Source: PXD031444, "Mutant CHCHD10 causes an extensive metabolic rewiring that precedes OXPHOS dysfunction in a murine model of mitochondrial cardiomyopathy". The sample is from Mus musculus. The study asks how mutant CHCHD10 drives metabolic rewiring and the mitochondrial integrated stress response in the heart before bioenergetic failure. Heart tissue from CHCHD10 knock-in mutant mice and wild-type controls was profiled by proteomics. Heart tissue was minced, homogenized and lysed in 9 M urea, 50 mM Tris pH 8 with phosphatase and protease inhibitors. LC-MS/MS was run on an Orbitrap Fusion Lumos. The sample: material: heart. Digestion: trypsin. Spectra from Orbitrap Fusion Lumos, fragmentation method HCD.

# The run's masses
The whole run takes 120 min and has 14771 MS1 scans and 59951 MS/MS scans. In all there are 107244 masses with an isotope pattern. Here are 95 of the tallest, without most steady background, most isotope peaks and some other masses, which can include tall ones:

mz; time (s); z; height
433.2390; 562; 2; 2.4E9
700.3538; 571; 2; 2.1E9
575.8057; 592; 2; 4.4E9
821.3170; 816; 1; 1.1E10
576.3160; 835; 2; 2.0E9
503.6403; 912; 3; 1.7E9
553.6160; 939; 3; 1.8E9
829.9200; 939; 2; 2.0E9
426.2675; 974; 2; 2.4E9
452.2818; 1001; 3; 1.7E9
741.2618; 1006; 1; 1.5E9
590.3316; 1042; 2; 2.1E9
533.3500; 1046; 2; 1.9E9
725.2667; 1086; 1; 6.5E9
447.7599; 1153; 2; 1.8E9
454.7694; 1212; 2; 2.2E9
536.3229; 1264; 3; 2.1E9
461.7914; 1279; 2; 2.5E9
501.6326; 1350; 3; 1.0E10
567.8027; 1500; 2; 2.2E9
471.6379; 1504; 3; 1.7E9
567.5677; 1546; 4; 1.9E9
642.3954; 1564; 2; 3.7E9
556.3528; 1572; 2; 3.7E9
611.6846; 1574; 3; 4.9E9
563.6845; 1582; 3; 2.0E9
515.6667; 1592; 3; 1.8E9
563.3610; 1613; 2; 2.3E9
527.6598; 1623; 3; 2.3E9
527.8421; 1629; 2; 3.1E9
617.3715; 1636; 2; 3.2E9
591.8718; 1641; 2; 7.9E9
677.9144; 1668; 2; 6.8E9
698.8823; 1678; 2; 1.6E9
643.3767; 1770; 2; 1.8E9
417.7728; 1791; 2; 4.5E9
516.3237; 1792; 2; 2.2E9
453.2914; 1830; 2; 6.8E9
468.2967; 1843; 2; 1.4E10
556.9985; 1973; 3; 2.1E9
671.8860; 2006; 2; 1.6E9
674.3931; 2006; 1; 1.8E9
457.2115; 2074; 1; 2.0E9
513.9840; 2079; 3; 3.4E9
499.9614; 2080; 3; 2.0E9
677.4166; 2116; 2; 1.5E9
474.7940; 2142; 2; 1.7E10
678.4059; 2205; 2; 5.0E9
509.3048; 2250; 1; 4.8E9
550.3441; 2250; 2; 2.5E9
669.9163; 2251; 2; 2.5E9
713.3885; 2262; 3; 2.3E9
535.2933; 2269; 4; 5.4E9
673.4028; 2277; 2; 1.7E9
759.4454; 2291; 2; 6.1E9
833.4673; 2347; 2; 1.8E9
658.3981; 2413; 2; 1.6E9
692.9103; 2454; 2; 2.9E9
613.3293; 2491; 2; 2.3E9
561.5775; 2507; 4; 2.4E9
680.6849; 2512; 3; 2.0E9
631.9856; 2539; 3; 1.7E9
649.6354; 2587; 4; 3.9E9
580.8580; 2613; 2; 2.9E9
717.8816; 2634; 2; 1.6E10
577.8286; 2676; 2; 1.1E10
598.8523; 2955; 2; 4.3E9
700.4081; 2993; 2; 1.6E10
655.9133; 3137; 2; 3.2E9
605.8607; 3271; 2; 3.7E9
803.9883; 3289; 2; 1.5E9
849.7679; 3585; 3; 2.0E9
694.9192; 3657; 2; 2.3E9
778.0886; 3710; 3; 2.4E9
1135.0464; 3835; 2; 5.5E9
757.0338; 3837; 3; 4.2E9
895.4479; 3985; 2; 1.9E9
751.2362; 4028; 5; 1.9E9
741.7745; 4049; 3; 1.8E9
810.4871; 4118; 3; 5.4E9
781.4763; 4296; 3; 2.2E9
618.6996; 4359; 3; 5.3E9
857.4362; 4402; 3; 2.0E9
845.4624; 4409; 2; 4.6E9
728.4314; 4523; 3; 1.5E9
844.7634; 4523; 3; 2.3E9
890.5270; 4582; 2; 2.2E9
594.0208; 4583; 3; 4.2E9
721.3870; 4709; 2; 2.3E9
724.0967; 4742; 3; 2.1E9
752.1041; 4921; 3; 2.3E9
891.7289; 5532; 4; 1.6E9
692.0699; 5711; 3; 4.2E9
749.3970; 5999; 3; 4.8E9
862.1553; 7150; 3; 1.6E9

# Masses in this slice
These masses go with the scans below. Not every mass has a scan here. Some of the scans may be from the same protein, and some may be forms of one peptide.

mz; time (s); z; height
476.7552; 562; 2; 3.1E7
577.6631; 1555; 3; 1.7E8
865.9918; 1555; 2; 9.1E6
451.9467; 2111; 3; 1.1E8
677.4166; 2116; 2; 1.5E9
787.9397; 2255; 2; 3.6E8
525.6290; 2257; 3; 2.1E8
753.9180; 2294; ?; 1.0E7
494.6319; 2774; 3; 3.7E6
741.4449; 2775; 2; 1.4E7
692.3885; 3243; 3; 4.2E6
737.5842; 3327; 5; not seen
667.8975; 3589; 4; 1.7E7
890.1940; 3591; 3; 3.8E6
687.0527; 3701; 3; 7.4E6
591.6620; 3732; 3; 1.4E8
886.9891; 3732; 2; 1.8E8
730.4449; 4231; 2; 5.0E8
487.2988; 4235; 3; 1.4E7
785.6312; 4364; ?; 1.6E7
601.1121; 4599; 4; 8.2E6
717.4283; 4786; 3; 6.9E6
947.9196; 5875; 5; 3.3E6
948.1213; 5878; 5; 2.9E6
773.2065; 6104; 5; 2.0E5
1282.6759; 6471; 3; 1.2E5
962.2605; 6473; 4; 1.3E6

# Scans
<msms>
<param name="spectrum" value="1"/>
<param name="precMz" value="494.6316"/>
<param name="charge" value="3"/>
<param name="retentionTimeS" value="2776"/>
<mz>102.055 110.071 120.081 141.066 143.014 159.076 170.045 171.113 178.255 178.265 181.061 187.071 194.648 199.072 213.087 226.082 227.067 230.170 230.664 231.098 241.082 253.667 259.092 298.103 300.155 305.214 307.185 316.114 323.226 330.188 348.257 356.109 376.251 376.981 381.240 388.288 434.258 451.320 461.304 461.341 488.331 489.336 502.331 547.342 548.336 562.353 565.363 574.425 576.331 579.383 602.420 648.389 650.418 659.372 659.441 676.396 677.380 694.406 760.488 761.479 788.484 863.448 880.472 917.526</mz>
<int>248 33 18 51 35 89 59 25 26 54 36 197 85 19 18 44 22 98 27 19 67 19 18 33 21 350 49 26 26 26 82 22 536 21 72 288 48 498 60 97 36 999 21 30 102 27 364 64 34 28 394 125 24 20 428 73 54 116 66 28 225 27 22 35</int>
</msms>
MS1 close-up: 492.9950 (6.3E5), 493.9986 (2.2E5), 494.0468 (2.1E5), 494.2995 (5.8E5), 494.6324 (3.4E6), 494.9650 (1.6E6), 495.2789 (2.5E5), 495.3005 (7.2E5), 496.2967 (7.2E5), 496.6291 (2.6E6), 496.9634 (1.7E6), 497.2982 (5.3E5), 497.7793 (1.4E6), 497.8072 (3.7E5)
Matched peaks:
451.320	y1 +K[+304.2071]
565.363	y2 +N
694.406	y3 +E
880.472	y5 +GE
376.251	b1 +[+304.2071]-A
489.336	b2 +L
602.420	b3 +L
659.441	b4 +G
788.484	b5 +E
917.526	b6 +E
548.336	y2-NH3
676.396	y3-H2O
677.380	y3-NH3
863.448	y5-NH3
348.257	a1
461.341	a2
574.425	a3
760.488	a5
159.076	int. GE-CO
171.113	int. LG
187.071	int. GE
231.098	int. EE-CO
241.082	int. EE-H2O
259.092	int. EE
298.103	int. GEE-H2O
300.155	int. LGE
316.114	int. GEE
102.055	immonium E
305.214	whole tag
First choice: [+304.2071]-ALLGEENK[+304.2071] - 99%
Protein: Long-chain specific acyl-CoA dehydrogenase, mitochondrial (Acadl, P51174)

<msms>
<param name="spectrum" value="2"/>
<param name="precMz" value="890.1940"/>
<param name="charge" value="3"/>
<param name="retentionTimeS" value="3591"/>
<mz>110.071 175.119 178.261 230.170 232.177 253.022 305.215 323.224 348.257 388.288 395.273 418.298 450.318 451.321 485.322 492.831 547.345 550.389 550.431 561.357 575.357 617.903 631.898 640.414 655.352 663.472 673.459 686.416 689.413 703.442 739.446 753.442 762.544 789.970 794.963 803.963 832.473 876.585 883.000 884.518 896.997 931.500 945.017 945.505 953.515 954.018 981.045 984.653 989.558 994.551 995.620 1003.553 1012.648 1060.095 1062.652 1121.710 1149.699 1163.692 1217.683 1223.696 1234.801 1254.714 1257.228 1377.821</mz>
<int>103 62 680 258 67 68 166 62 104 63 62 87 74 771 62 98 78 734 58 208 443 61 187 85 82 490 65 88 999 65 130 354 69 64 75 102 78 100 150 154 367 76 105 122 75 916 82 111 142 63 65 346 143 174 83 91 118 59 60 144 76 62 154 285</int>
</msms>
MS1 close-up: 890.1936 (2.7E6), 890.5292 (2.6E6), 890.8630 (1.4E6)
Matched peaks:
451.321	y1 +K[+304.2071]
550.389	y2 +V
663.472	y3 +I
762.544	y4 +V
876.585	y5 +N
1062.652	y7 +GE
1163.692	y8 +T
418.298	b1 +[+304.2071]-L
547.345	b2 +E
703.442	b3 +R
1012.648	b6 +PVI
1149.699	b7 +H
575.357	b7++
631.898	b8++ +I
1377.821	b9 +D
689.413	b9++
753.442	b10++ +Q
803.963	b11++ +T
832.473	b12++ +G
896.997	b13++ +E
954.018	b14++ +N
1003.553	b15++ +V
1060.095	b16++ +I
686.416	b3-NH3
995.620	b6-NH3
794.963	b11-H2O++
945.017	b14-H2O++
945.505	b14-NH3++
994.551	b15-H2O++
984.653	a6
1121.710	a7
884.518	precursor-NH3+++
110.071	immonium H
305.215	whole tag
First choice: [+304.2071]-LERPVIHIDQTGENVIVK[+304.2071] - 99%
Protein: Amine oxidase [flavin-containing] B (Maob, Q8BW75)

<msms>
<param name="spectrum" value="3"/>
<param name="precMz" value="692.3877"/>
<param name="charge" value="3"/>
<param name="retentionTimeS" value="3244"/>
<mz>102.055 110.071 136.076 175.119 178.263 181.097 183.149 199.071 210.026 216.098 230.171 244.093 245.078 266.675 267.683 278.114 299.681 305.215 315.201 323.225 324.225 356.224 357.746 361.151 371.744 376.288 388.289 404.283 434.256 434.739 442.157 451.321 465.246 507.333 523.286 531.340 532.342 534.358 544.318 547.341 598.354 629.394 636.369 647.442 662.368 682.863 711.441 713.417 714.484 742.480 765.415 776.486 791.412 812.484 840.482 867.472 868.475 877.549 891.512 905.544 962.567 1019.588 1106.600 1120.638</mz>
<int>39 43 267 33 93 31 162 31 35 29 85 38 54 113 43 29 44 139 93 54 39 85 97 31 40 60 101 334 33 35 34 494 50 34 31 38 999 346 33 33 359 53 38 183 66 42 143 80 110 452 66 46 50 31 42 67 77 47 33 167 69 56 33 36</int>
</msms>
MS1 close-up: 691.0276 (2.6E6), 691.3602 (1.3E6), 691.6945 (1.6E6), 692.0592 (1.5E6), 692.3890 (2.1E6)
Matched peaks:
451.321	y1 +K[+304.2071]
598.354	y2 +M[+15.9949]
299.681	y2++
711.441	y3 +I
356.224	y3++
840.482	y4 +E
404.283	b1 +[+304.2071]-V
532.342	b2 +Q
629.394	b3 +P
742.480	b4 +I
905.544	b5 +Y
962.567	b6 +G
1019.588	b7 +G
1120.638	b8 +T
534.358	y2-CH4SO
267.683	y2-CH4SO++
647.442	y3-CH4SO
324.225	y3-CH4SO++
776.486	y4-CH4SO
376.288	a1
714.484	a4
877.549	a5
216.098	int. TN
244.093	int. NE
278.114	int. YGG
102.055	immonium E
136.076	immonium Y
305.215	whole tag
First choice: [+304.2071]-VQPIYGGTNEIM[+15.9949]K[+304.2071] picked at isotope +1 - 70%; [+304.2071]-VQPIYGGTN[+0.9840]EIM[+15.9949]K[+304.2071] - 15%
A deamidated peptide is hard to tell from a heavier isotope of the unmodified one.
Protein: Long-chain specific acyl-CoA dehydrogenase, mitochondrial (Acadl, P51174)

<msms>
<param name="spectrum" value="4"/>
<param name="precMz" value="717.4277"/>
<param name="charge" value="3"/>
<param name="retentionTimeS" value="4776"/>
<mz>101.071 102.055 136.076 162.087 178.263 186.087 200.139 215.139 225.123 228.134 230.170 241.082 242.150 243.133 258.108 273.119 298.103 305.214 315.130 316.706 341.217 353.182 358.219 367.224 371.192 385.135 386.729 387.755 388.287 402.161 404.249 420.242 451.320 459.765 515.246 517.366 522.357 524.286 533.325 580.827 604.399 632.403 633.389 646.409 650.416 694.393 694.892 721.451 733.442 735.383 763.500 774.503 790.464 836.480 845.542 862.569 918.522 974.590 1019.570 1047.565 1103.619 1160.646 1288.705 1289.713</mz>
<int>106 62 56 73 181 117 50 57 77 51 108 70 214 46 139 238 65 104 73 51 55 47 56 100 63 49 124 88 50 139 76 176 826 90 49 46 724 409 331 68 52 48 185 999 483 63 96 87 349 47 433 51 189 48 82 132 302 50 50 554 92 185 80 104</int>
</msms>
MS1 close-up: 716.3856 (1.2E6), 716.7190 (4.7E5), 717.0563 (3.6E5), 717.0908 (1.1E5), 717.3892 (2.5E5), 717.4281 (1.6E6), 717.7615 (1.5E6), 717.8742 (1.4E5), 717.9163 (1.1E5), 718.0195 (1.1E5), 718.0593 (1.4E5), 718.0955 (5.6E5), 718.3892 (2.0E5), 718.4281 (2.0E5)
Matched peaks:
451.320	y1 +K[+304.2071]
522.357	y2 +A
650.416	y3 +Q
763.500	y4 +L
862.569	y5 +V
420.242	b1 +[+304.2071]-D
533.325	b2 +I
646.409	b3 +I
733.442	b4 +S
790.464	b5 +G
918.522	b6 +Q
1047.565	b7 +E
1160.646	b8 +L
1288.705	b9 +Q
632.403	y3-H2O
633.389	y3-NH3
845.542	y5-NH3
1019.570	a7
186.087	int. GQ
200.139	int. QV-CO
215.139	int. EL-CO
225.123	int. EL-H2O
228.134	int. QV
242.150	int. LQ
243.133	int. EL
258.108	int. QE
273.119	int. SGQ
315.130	int. GQE
341.217	int. LQV
353.182	int. QEL-H2O
371.192	int. QEL
402.161	int. SGQE
101.071	immonium Q
102.055	immonium E
305.214	whole tag
1289.713	b9 13C
First choice: [+304.2071]-DIISGQELQVLQAK[+304.2071] - 99%
Protein: Valine--tRNA ligase, mitochondrial (Vars2, Q3U2A8)

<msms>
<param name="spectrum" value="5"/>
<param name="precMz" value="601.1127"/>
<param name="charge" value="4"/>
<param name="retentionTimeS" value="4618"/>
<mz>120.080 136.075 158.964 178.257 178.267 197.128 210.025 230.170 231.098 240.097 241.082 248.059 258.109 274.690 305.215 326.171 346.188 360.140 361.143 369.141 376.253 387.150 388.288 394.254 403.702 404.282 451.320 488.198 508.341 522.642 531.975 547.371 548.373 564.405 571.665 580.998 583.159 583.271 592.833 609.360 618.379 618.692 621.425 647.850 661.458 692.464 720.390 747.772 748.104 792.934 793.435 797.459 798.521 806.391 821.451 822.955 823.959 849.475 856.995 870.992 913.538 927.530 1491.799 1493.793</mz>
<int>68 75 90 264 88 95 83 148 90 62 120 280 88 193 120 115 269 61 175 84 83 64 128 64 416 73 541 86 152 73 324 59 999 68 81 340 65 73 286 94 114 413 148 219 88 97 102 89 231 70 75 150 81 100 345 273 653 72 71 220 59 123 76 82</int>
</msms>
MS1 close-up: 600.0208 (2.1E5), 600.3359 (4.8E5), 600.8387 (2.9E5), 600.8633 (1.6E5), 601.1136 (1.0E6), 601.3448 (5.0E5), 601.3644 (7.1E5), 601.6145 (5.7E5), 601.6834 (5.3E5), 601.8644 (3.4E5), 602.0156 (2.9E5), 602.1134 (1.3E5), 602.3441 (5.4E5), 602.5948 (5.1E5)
Matched peaks:
451.320	y1 +K[+304.2071]
548.373	y2 +P
274.690	y2++
661.458	y3 +L
798.521	y8++
346.188	b3++ +[+304.2071]-RDD
806.391	b4 +D
403.702	b4++
797.459	b8++
531.975	b8+++
870.992	b9++ +F
580.998	b9+++
927.530	b10++ +L
618.692	b10+++
120.080	immonium F
305.215	whole tag
First choice: [+304.2071]-RDDDIIK[+304.2071]EFLPK[+304.2071] - 99%
Protein: Lipid droplet-associated hydrolase (Ldah, Q8BVA5)

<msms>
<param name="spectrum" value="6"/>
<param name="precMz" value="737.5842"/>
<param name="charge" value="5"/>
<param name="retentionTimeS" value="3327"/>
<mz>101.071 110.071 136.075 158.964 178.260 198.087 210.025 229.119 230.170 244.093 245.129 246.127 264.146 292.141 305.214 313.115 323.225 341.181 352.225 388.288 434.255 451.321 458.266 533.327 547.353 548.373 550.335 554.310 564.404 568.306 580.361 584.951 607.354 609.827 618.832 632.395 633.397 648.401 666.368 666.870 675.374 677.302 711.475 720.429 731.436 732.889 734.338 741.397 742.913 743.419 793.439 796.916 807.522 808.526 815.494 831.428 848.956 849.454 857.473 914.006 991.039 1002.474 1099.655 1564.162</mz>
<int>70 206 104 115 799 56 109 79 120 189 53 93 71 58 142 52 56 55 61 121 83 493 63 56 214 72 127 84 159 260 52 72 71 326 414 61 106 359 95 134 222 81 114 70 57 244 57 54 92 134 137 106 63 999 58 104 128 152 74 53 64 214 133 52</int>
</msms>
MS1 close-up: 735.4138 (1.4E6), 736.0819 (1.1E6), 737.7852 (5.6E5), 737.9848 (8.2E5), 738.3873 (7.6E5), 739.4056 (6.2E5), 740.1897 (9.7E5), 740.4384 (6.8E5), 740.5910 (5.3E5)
Matched peaks: no assignments
First choice: none found

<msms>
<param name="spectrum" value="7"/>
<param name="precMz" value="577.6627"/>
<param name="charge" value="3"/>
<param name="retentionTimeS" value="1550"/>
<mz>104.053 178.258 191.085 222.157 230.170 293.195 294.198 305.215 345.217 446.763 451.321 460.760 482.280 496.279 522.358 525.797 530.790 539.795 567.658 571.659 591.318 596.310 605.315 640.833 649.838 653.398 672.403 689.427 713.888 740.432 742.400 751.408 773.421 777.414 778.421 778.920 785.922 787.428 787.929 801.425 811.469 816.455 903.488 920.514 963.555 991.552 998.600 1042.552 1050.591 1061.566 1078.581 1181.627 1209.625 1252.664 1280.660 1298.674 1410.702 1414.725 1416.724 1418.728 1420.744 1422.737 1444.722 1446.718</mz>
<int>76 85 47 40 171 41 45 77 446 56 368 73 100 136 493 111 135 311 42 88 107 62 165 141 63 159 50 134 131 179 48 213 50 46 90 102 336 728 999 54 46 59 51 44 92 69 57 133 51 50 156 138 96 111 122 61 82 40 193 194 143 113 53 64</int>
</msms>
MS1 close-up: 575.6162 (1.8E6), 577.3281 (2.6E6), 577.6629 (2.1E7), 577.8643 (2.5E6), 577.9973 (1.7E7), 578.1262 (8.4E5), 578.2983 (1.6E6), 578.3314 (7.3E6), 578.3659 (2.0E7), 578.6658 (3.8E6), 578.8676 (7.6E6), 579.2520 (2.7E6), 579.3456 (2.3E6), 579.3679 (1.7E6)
Matched peaks:
451.321	y1 +K[+304.2071]
522.358	y2 +A
653.398	y3 +M
740.432	y4 +S
811.469	y5 +A
1042.552	y8 +SGS
689.427	b3 +[+304.2071]-RLD
345.217	b3++
920.514	b6 +SGS
460.760	b6++
991.552	b7 +A
496.279	b7++
1078.581	b8 +S
539.795	b8++
1209.625	b9 +M
605.315	b9++
1280.660	b10 +A
640.833	b10++
1252.664	y10-H2O
672.403	b3-NH3
816.455	b5-NH3
903.488	b6-NH3
1061.566	b8-NH3
530.790	b8-H2O++
596.310	b9-H2O++
963.555	a7
1050.591	a8
1181.627	a9
571.659	precursor-H2O+++
104.053	immonium M
305.215	whole tag
First choice: [+304.2071]-RLDSGSASMAK[+304.2071] - 99%
Protein: Long-chain specific acyl-CoA dehydrogenase, mitochondrial (Acadl, P51174)

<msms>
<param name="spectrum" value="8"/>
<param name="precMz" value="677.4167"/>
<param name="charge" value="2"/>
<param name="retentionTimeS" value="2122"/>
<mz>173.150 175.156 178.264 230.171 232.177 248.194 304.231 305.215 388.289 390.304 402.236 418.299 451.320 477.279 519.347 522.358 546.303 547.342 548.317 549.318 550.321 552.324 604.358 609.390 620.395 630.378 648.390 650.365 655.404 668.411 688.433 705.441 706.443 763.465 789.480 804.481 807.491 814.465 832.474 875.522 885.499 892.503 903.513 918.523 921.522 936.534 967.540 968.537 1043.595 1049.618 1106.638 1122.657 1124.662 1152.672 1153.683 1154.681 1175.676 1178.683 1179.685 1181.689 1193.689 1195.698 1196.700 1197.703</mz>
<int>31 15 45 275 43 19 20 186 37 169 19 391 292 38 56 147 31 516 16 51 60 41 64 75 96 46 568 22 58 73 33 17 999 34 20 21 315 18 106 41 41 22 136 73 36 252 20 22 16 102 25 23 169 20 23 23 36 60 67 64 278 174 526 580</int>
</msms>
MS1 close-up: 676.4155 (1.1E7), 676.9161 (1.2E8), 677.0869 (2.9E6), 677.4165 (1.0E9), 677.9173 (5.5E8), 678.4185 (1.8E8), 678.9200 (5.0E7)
Matched peaks:
451.320	y1 +K[+304.2071]
522.358	y2 +A
609.390	y3 +S
706.443	y4 +P
807.491	y5 +T
936.534	y6 +E
418.299	b1 +[+304.2071]-L
547.342	b2 +E
648.390	b3 +T
832.474	b5 +PS
903.513	b6 +A
688.433	y4-H2O
789.480	y5-H2O
918.523	y6-H2O
630.378	b3-H2O
814.465	b5-H2O
885.499	b6-H2O
390.304	a1
519.347	a2
620.395	a3
804.481	a5
875.522	a6
668.411	precursor-H2O++
305.215	whole tag
First choice: [+304.2071]-LETPSAK[+304.2071] - 99%
Protein: Long-chain specific acyl-CoA dehydrogenase, mitochondrial (Acadl, P51174)

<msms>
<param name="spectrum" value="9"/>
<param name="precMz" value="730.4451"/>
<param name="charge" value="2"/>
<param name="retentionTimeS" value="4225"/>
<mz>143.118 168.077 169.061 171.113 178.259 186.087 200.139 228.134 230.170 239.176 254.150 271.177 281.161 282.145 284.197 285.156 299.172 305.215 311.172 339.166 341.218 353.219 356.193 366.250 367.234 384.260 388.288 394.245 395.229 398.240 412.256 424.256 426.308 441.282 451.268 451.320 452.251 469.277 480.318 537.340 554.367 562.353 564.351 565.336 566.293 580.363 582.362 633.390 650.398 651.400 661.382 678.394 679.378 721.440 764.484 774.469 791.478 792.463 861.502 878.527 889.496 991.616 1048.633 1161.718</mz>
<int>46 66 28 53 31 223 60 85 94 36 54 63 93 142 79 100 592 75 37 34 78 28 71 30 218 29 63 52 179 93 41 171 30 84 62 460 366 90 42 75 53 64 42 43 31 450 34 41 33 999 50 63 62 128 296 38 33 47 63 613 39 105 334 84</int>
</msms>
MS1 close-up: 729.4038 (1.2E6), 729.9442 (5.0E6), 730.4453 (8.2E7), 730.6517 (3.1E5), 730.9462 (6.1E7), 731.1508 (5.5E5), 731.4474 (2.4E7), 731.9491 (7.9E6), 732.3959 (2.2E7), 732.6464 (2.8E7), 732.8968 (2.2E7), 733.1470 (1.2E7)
Matched peaks:
451.320	y1 +K[+304.2071]
580.363	y2 +E
651.400	y3 +A
764.484	y4 +I
878.527	y5 +N
991.616	y6 +I
1048.633	y7 +G
1161.718	y8 +L
186.087	b2 +QG
299.172	b3 +L
412.256	b4 +L
469.277	b5 +G
582.362	b6 +I
562.353	y2-H2O
633.390	y3-H2O
861.502	y5-NH3
168.077	b2-H2O
169.061	b2-NH3
281.161	b3-H2O
282.145	b3-NH3
394.245	b4-H2O
395.229	b4-NH3
451.268	b5-H2O
452.251	b5-NH3
564.351	b6-H2O
565.336	b6-NH3
678.394	b7-H2O
679.378	b7-NH3
791.478	b8-H2O
792.463	b8-NH3
271.177	a3
384.260	a4
441.282	a5
554.367	a6
721.440	precursor-H2O++
143.118	int. GL-CO
171.113	int. GL
200.139	int. IN-CO
228.134	int. IN
284.197	int. GLL
285.156	int. GIN
341.218	int. INI
398.240	int. LGIN
305.215	whole tag
First choice: QGLLGINIAEK[+304.2071] - 99%
Protein: Long-chain specific acyl-CoA dehydrogenase, mitochondrial (Acadl, P51174)

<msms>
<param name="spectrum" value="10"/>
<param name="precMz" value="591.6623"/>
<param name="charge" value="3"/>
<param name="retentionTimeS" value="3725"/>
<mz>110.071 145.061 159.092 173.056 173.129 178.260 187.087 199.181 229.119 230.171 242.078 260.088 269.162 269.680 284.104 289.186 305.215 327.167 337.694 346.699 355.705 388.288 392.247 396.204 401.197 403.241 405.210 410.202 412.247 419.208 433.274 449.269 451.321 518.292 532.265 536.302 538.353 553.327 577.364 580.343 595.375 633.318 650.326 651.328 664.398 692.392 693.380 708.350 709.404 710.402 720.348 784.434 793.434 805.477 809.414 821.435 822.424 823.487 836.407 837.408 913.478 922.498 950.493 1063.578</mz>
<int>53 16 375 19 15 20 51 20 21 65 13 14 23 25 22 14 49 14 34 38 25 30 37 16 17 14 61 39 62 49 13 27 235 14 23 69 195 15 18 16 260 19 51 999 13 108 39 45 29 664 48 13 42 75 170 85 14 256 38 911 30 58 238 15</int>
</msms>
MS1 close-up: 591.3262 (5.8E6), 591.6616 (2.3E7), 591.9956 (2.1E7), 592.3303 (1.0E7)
Matched peaks:
451.321	y1 +K[+304.2071]
538.353	y2 +S
269.680	y2++
595.375	y3 +G
710.402	y4 +N[+0.9840]
355.705	y4++
823.487	y5 +L
412.247	y5++
392.247	b1 +[+304.2071]-S
449.269	b2 +G
536.302	b3 +S
651.328	b4 +D
837.408	b5 +W
950.493	b6 +I
1063.578	b7 +L
577.364	y3-H2O
289.186	y3-H2O++
692.392	y4-H2O
693.380	y4-NH3
346.699	y4-H2O++
805.477	y5-H2O
403.241	y5-H2O++
518.292	b3-H2O
633.318	b4-H2O
809.414	a5
922.498	a6
145.061	int. GS
173.056	int. N[+0.9840]G
229.119	int. LN[+0.9840]
242.078	int. GSD-H2O
260.088	int. GSD
159.092	immonium W
305.215	whole tag
First choice: [+304.2071]-SGSDWILN[+0.9840]GSK[+304.2071] - 99%
Protein: Long-chain specific acyl-CoA dehydrogenase, mitochondrial (Acadl, P51174)

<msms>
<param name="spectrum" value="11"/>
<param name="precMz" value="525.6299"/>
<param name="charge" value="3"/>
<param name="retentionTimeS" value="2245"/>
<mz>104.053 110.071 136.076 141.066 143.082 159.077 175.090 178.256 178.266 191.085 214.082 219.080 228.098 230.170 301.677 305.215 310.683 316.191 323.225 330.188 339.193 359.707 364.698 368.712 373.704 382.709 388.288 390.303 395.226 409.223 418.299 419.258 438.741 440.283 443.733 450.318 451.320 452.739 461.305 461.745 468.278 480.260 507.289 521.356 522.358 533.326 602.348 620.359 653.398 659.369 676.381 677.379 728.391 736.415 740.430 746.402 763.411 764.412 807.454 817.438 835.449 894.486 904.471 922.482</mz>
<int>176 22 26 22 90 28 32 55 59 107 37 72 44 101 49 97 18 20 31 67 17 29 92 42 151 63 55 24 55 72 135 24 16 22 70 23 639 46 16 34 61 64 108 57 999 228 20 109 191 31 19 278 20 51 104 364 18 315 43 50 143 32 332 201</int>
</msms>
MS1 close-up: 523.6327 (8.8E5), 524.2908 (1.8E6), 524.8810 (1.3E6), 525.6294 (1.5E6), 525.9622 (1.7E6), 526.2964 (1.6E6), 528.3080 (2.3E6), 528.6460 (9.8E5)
Compared with scan 7, this peptide measures about 156.10 Da lighter. Recurring here: that scan's y1, y2, y3 and y4. Shifted by that mass: that scan's b3 to 533.326 (b2 here), b6 to 764.412 (b5 here), b7 to 835.449 (b6 here), b8 to 922.482 (b7 here).
Matched peaks:
451.320	y1 +K[+304.2071]
522.358	y2 +A
653.398	y3 +M
740.430	y4 +S
418.299	b1 +[+304.2071]-L
533.326	b2 +D
620.359	b3 +S
677.379	b4 +G
764.412	b5 +S
835.449	b6 +A
922.482	b7 +S
602.348	b3-H2O
659.369	b4-H2O
746.402	b5-H2O
817.438	b6-H2O
904.471	b7-H2O
390.303	a1
736.415	a5
807.454	a6
894.486	a7
141.066	int. SA-H2O
159.077	int. SA
191.085	int. SM-CO
219.080	int. SM
104.053	immonium M
305.215	whole tag
First choice: [+304.2071]-LDSGSASMAK[+304.2071] - 99%
Protein: Long-chain specific acyl-CoA dehydrogenase, mitochondrial (Acadl, P51174)

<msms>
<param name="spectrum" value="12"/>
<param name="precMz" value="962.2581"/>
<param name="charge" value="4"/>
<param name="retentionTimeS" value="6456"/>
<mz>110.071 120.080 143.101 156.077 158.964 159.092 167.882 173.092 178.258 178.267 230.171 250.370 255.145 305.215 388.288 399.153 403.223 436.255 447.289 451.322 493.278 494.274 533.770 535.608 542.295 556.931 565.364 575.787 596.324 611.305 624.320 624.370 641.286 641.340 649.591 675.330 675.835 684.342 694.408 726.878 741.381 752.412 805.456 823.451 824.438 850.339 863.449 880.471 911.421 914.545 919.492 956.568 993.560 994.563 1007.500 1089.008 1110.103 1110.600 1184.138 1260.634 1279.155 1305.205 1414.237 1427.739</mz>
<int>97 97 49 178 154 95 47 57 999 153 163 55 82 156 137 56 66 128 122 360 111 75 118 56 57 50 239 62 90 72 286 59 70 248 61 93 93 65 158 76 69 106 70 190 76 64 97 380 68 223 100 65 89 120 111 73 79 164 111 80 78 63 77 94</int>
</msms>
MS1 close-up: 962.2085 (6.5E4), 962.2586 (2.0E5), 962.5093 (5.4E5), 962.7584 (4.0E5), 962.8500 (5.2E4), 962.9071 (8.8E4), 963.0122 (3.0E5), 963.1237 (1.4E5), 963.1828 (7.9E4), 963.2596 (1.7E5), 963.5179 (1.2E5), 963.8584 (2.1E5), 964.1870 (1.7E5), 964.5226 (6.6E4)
Compared with scan 1, this peptide measures about 2364.13 Da heavier. The peaks in common include that scan's y1, y2, y3 and y5.
Matched peaks:
451.322	y1 +K[+304.2071]
565.364	y2 +N
694.408	y3 +E
880.471	y5 +GE
993.560	y6 +L
914.545	y14++
1110.103	y17++ +FED
752.412	b4
823.451	b5 +A
533.770	b7++ +QD
684.342	b10++ +TAE
863.449	y5-NH3
403.223	b5-H2O++
575.787	b8-NH3++
611.305	b9-NH3++
675.330	b10-H2O++
120.080	immonium F
305.215	whole tag
675.835	b10-H2O++ 13C
1110.600	y17++ 13C
First choice: MGMK[+304.2071]AQDTAELFFEDVRLPANALLGEENK[+304.2071] - 90%
Protein: Long-chain specific acyl-CoA dehydrogenase, mitochondrial (Acadl, P51174)

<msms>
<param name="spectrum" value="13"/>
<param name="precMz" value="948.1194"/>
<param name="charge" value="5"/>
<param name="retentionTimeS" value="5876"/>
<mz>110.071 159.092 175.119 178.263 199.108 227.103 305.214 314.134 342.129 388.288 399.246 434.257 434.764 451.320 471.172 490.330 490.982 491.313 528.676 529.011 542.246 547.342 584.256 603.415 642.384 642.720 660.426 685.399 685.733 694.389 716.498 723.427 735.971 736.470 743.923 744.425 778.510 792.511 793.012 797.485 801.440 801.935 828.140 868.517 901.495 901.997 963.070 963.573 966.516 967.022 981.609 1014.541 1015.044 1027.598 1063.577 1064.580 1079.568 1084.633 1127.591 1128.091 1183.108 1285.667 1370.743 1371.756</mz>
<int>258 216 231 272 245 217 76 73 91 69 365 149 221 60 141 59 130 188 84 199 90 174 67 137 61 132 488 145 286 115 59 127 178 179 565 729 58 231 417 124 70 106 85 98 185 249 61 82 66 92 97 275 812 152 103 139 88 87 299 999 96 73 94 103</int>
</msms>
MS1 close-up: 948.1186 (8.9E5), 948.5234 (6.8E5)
Matched peaks:
175.119	y1 +R
1063.577	y9
694.389	y12++ +PAR
743.923	y13++ +V
801.440	y14++ +D
901.495	y16++ +SL
1014.541	y18++ +PE
1127.591	y20++ +PE
434.257	b1 +[+304.2071]-E
547.342	b2 +I
660.426	b3 +L
797.485	b4 +H
399.246	b4++
868.517	b5 +A
434.764	b5++
981.609	b6 +I
735.971	b8++ +GK[+304.2071]
490.982	b8+++
792.511	b9++ +I
528.676	b9+++
963.070	b12++ +PED
642.384	b12+++
1027.598	b13++ +E
685.399	b13+++
1370.743	y12-NH3
1183.108	y21-NH3++
199.108	int. PE-CO
227.103	int. PE
314.134	int. PES
342.129	int. PED
471.172	int. PEDE
490.330	int. GK[+304.2071]
542.246	int. PESLD
584.256	int. PEDEI
603.415	int. IGK[+304.2071]
716.498	int. IGK[+304.2071]I
110.071	immonium H
159.092	immonium W
305.214	whole tag
491.313	b8+++ 13C
529.011	b9+++ 13C
642.720	b12+++ 13C
685.733	b13+++ 13C
736.470	b8++ 13C
744.425	y13++ 13C
793.012	b9++ 13C
801.935	y14++ 13C
901.997	y16++ 13C
963.573	b12++ 13C
1015.044	y18++ 13C
1064.580	y9 13C
1128.091	y20++ 13C
1371.756	y12-NH3 13C
First choice: [+304.2071]-EILHAIGK[+304.2071]IPEDEIWQPEPESLDVPARPITSTFLER picked at isotope +2 - 90%; [+304.2071]-EILHAIGK[+304.2071]IPEDEIWQ[+0.9840]PEPESLDVPARPITSTFLER picked at isotope +1 - 10%
A deamidated peptide is hard to tell from a heavier isotope of the unmodified one.
Protein: Amine oxidase [flavin-containing] B (Maob, Q8BW75)

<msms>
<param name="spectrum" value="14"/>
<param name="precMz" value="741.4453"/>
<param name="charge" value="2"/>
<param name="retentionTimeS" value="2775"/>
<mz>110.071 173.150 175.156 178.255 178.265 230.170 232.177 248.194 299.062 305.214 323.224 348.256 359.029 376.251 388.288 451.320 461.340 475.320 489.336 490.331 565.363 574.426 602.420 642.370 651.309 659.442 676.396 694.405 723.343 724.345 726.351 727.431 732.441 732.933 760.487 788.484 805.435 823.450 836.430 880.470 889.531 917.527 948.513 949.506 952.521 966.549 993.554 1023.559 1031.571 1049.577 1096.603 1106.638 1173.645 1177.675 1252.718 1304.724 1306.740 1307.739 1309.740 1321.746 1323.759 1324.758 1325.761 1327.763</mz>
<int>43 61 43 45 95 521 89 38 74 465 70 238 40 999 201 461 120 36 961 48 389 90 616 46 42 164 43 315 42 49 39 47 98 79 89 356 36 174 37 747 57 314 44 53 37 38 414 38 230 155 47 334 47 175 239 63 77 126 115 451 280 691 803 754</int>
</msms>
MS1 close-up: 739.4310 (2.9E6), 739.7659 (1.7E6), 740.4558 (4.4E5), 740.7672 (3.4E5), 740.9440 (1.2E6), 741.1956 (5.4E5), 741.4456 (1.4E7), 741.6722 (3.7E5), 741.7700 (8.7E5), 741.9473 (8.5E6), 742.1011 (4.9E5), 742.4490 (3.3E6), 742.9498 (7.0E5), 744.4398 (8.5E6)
Same neutral mass as scan 1, at another charge and at about the same time. Recurring here: that scan's b3, b4, b5, b6, y1, y2, y3 and y5.
Matched peaks:
451.320	y1 +K[+304.2071]
565.363	y2 +N
694.405	y3 +E
823.450	y4 +E
880.470	y5 +G
993.554	y6 +L
1106.638	y7 +L
376.251	b1 +[+304.2071]-A
489.336	b2 +L
602.420	b3 +L
659.442	b4 +G
788.484	b5 +E
917.527	b6 +E
1031.571	b7 +N
676.396	y3-H2O
805.435	y4-H2O
348.256	a1
461.340	a2
574.426	a3
760.487	a5
889.531	a6
732.441	precursor-H2O++
732.933	precursor-NH3++
305.214	whole tag
First choice: [+304.2071]-ALLGEENK[+304.2071] - 99%
Protein: Long-chain specific acyl-CoA dehydrogenase, mitochondrial (Acadl, P51174)

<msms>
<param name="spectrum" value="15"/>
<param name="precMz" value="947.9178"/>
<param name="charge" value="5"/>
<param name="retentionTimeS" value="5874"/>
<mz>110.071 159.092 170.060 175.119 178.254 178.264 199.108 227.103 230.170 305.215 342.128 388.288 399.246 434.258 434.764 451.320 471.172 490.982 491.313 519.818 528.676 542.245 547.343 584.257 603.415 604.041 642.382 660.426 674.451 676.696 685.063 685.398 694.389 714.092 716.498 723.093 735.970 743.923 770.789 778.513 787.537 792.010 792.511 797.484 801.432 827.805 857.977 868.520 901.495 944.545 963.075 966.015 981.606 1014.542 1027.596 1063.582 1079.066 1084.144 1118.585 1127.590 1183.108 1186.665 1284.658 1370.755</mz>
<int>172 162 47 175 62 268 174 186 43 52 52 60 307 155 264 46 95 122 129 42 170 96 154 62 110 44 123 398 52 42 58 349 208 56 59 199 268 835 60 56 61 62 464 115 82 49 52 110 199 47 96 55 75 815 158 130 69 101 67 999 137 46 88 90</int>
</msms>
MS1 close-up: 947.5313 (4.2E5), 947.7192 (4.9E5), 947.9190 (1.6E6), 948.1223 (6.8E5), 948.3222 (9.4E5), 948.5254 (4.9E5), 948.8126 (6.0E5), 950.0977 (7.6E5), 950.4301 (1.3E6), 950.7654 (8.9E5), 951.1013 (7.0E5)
Matched peaks:
175.119	y1 +R
1063.582	y9
694.389	y12++ +PAR
743.923	y13++ +V
801.432	y14++ +D
857.977	y15++ +L
901.495	y16++ +S
966.015	y17++ +E
1014.542	y18++ +P
676.696	y18+++
1079.066	y19++ +E
1127.590	y20++ +P
1284.658	y22++ +WQ
434.258	b1 +[+304.2071]-E
547.343	b2 +I
660.426	b3 +L
797.484	b4 +H
399.246	b4++
868.520	b5 +A
434.764	b5++
981.606	b6 +I
519.818	b7++ +G
735.970	b8++ +K[+304.2071]
490.982	b8+++
792.511	b9++ +I
528.676	b9+++
604.041	b11+++ +PE
963.075	b12++ +D
642.382	b12+++
1027.596	b13++ +E
685.398	b13+++
1084.144	b14++ +I
723.093	b14+++
827.805	b16+++ +WQ
1370.755	y12-NH3
1118.585	y20-H2O++
1183.108	y21-NH3++
199.108	int. PE-CO
227.103	int. PE
342.128	int. PED
471.172	int. PEDE
542.245	int. PESLD
584.257	int. PEDEI
603.415	int. IGK[+304.2071]
674.451	int. AIGK[+304.2071]
716.498	int. IGK[+304.2071]I
110.071	immonium H
159.092	immonium W
305.215	whole tag
491.313	b8+++ 13C
First choice: [+304.2071]-EILHAIGK[+304.2071]IPEDEIWQPEPESLDVPARPITSTFLER picked at isotope +1 - 90%; [+304.2071]-EILHAIGK[+304.2071]IPEDEIWQ[+0.9840]PEPESLDVPARPITSTFLER - 10%
A deamidated peptide is hard to tell from a heavier isotope of the unmodified one.
Protein: Amine oxidase [flavin-containing] B (Maob, Q8BW75)

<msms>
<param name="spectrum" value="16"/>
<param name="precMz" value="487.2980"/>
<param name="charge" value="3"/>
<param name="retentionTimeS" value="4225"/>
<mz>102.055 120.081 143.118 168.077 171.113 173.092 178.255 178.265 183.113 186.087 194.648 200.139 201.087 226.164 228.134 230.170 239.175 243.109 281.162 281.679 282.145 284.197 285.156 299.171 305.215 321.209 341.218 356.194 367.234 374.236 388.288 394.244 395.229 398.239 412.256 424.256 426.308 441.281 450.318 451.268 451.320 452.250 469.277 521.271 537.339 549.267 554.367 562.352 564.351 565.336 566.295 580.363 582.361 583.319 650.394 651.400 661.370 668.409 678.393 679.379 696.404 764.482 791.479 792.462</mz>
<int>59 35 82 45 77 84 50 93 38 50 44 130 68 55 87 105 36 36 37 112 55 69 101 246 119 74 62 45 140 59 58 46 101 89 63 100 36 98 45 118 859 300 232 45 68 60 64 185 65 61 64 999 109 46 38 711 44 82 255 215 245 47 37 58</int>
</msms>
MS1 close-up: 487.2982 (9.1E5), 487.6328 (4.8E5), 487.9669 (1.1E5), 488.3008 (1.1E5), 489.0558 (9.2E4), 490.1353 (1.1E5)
Same neutral mass as scan 9, in a different charge state and at about the same time. Recurring here: that scan's b3, b4, b5, b6, y1, y2, y3 and y4.
Matched peaks:
451.320	y1 +K[+304.2071]
226.164	y1++
580.363	y2 +E
651.400	y3 +A
764.482	y4 +I
186.087	b2 +QG
299.171	b3 +L
412.256	b4 +L
469.277	b5 +G
582.361	b6 +I
696.404	b7 +N
562.352	y2-H2O
281.679	y2-H2O++
374.236	y4-NH3++
168.077	b2-H2O
281.162	b3-H2O
282.145	b3-NH3
394.244	b4-H2O
395.229	b4-NH3
451.268	b5-H2O
452.250	b5-NH3
564.351	b6-H2O
565.336	b6-NH3
678.393	b7-H2O
679.379	b7-NH3
791.479	b8-H2O
792.462	b8-NH3
441.281	a5
554.367	a6
668.409	a7
143.118	int. GL-CO
171.113	int. GL
173.092	int. AE-CO
200.139	int. IN-CO
201.087	int. AE
228.134	int. IN
284.197	int. GLL
285.156	int. GIN
341.218	int. INI
398.239	int. LGIN
102.055	immonium E
305.215	whole tag
First choice: QGLLGINIAEK[+304.2071] - 99%
Protein: Long-chain specific acyl-CoA dehydrogenase, mitochondrial (Acadl, P51174)

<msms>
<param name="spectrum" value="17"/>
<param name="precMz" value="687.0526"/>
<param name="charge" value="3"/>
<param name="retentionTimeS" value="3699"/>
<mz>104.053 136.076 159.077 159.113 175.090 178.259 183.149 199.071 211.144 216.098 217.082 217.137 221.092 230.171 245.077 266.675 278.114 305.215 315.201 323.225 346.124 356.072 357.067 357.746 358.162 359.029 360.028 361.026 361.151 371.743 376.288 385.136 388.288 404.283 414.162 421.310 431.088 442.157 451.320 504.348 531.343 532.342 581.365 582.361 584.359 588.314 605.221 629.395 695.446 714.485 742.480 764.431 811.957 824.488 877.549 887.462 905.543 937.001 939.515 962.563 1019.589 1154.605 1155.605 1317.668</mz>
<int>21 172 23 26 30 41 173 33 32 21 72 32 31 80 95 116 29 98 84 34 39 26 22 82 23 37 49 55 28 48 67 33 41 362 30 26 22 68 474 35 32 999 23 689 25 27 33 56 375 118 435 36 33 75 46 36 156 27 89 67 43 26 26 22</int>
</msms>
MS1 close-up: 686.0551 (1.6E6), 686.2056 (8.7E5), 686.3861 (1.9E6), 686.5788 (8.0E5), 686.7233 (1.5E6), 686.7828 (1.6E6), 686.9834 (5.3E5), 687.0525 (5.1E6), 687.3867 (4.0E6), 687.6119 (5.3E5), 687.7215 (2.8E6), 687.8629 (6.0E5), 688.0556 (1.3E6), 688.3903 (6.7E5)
Matched peaks:
451.320	y1 +K[+304.2071]
582.361	y2 +M
695.446	y3 +I
824.488	y4 +E
939.515	y5 +N[+0.9840]
1154.605	y8 +GGT
1317.668	y9 +Y
404.283	b1 +[+304.2071]-V
532.342	b2 +Q
629.395	b3 +P
742.480	b4 +I
905.543	b5 +Y
962.563	b6 +G
1019.589	b7 +G
376.288	a1
504.348	a2
714.485	a4
877.549	a5
159.077	int. GT
183.149	int. PI-CO
199.071	int. TN[+0.9840]-H2O
211.144	int. PI
216.098	int. GGT
217.082	int. TN[+0.9840]
221.092	int. YG
245.077	int. N[+0.9840]E
278.114	int. YGG
346.124	int. TN[+0.9840]E
358.162	int. N[+0.9840]EI
104.053	immonium M
136.076	immonium Y
305.215	whole tag
1155.605	y8 13C
First choice: [+304.2071]-VQPIYGGTN[+0.9840]EIMK[+304.2071] - 99%
Protein: Long-chain specific acyl-CoA dehydrogenase, mitochondrial (Acadl, P51174)

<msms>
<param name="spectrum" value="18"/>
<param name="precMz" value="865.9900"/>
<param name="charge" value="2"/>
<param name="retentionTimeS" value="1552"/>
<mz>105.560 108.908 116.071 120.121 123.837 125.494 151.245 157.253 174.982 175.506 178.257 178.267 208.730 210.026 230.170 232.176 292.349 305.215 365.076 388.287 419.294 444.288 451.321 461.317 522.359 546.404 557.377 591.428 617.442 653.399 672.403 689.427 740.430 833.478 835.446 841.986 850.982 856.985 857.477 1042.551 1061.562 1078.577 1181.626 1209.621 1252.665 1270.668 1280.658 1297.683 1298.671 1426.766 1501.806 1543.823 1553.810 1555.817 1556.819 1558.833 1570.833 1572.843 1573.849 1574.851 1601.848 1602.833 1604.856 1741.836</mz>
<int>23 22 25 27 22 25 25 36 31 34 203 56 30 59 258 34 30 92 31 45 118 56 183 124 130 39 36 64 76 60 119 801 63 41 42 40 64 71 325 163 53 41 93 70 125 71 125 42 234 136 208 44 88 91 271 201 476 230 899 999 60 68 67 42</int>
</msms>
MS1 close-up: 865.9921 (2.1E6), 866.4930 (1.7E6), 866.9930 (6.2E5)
The same neutral mass as scan 7, in a different charge state and at about the same time. Recurring here: scan 7's b8, b9, b10, y1, y2, y3, y4 and y8.
Matched peaks:
451.321	y1 +K[+304.2071]
522.359	y2 +A
653.399	y3 +M
740.430	y4 +S
1042.551	y8
1270.668	y10 +LD
461.317	b1 +[+304.2071]-R
689.427	b3 +LD
833.478	b5 +SG
1078.577	b8 +SAS
1209.621	b9 +M
1280.658	b10 +A
1252.665	y10-H2O
557.377	b2-NH3
672.403	b3-NH3
1061.562	b8-NH3
546.404	a2
1181.626	a9
856.985	precursor-H2O++
857.477	precursor-NH3++
305.215	whole tag
First choice: [+304.2071]-RLDSGSASMAK[+304.2071] - 99%
Protein: Long-chain specific acyl-CoA dehydrogenase, mitochondrial (Acadl, P51174)

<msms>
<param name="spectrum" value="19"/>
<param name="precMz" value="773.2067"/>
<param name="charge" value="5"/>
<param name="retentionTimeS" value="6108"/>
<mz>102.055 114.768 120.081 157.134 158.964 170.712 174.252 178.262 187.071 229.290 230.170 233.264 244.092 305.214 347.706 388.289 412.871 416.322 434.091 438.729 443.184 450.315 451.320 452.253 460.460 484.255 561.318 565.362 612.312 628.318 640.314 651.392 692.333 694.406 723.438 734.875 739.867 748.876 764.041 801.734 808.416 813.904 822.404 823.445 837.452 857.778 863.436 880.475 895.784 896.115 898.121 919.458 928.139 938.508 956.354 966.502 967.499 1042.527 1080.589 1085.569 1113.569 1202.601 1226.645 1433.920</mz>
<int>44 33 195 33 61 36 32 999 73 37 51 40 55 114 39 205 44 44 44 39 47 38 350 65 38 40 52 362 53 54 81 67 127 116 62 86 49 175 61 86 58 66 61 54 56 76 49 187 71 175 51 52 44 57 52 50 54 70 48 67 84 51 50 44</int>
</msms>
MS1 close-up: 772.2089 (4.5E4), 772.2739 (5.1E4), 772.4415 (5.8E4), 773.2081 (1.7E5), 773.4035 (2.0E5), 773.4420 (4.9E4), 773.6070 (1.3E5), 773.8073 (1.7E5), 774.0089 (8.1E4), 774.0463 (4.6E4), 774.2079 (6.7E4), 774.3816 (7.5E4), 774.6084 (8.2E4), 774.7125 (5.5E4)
Relative to scan 12, the neutral mass is about 15.99 Da heavier. Recurring here: scan 12's y1, y2, y3 and y5. Shifted by that mass, divided by the ion's charge: that scan's b10++ to 692.333.
Matched peaks:
451.320	y1 +K[+304.2071]
565.362	y2 +N
694.406	y3 +E
347.706	y3++
823.445	y4 +E
880.475	y5 +G
967.499	b6
484.255	b6++
692.333	b10++
748.876	b11++ +L
822.404	b12++ +F
764.041	b17+++
801.734	b18+++ +L
857.778	b20+++ +PA
895.784	b21+++ +N
919.458	b22+++ +A
863.436	y5-NH3
739.867	b11-H2O++
813.904	b12-NH3++
102.055	immonium E
120.081	immonium F
305.214	whole tag
896.115	b21+++ 13C
First choice: M[+15.9949]GMK[+304.2071]AQDTAELFFEDVRLPANALLGEENK[+304.2071] - 80%; MGM[+15.9949]K[+304.2071]AQDTAELFFEDVRLPANALLGEENK[+304.2071] - 20%
These differ only in where the modification sits.
Protein: Long-chain specific acyl-CoA dehydrogenase, mitochondrial (Acadl, P51174)

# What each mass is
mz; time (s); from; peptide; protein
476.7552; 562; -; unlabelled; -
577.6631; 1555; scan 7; [+304.2071]-RLDSGSASMAK[+304.2071]; Acadl
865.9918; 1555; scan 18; [+304.2071]-RLDSGSASMAK[+304.2071]; Acadl
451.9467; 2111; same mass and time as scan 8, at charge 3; [+304.2071]-LETPSAK[+304.2071]; Acadl
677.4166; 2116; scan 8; [+304.2071]-LETPSAK[+304.2071]; Acadl
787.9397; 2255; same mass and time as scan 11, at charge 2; [+304.2071]-LDSGSASMAK[+304.2071]; Acadl
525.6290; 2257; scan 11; [+304.2071]-LDSGSASMAK[+304.2071]; Acadl
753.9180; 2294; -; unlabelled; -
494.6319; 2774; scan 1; [+304.2071]-ALLGEENK[+304.2071]; Acadl
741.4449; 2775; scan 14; [+304.2071]-ALLGEENK[+304.2071]; Acadl
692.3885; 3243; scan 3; [+304.2071]-VQPIYGGTNEIM[+15.9949]K[+304.2071] picked at isotope +1 (uncertain); Acadl
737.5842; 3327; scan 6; unlabelled; -
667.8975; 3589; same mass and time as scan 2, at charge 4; [+304.2071]-LERPVIHIDQTGENVIVK[+304.2071]; Maob
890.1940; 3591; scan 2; [+304.2071]-LERPVIHIDQTGENVIVK[+304.2071]; Maob
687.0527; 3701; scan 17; [+304.2071]-VQPIYGGTN[+0.9840]EIMK[+304.2071]; Acadl
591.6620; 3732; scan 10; [+304.2071]-SGSDWILN[+0.9840]GSK[+304.2071]; Acadl
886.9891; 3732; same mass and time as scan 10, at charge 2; [+304.2071]-SGSDWILN[+0.9840]GSK[+304.2071]; Acadl
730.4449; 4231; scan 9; QGLLGINIAEK[+304.2071]; Acadl
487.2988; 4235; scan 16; QGLLGINIAEK[+304.2071]; Acadl
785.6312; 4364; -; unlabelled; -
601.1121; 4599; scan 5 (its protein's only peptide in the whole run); [+304.2071]-RDDDIIK[+304.2071]EFLPK[+304.2071]; Ldah (rests on one peptide)
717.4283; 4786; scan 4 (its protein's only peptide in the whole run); [+304.2071]-DIISGQELQVLQAK[+304.2071]; Vars2 (rests on one peptide)
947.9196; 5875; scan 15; [+304.2071]-EILHAIGK[+304.2071]IPEDEIWQPEPESLDVPARPITSTFLER picked at isotope +1; Maob
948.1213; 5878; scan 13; [+304.2071]-EILHAIGK[+304.2071]IPEDEIWQPEPESLDVPARPITSTFLER picked at isotope +2; Maob
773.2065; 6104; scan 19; M[+15.9949]GMK[+304.2071]AQDTAELFFEDVRLPANALLGEENK[+304.2071] (site uncertain); Acadl
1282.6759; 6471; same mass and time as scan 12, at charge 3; MGMK[+304.2071]AQDTAELFFEDVRLPANALLGEENK[+304.2071]; Acadl
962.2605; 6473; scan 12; MGMK[+304.2071]AQDTAELFFEDVRLPANALLGEENK[+304.2071]; Acadl

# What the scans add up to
- Scans 1, 3, 7, 8, 9, 10, 11, 12, 14, 16, 17, 18 and 19: 8 peptides of Long-chain specific acyl-CoA dehydrogenase, mitochondrial (Acadl, P51174). These scans cover residues 36-42, 96-106, 191-201, 251-279, 359-369 and 407-419 of its 430 residues.
- Scans 2, 13 and 15: 2 peptides of Amine oxidase [flavin-containing] B (Maob, Q8BW75). These scans cover residues 231-248 and 449-484 of its 520 residues.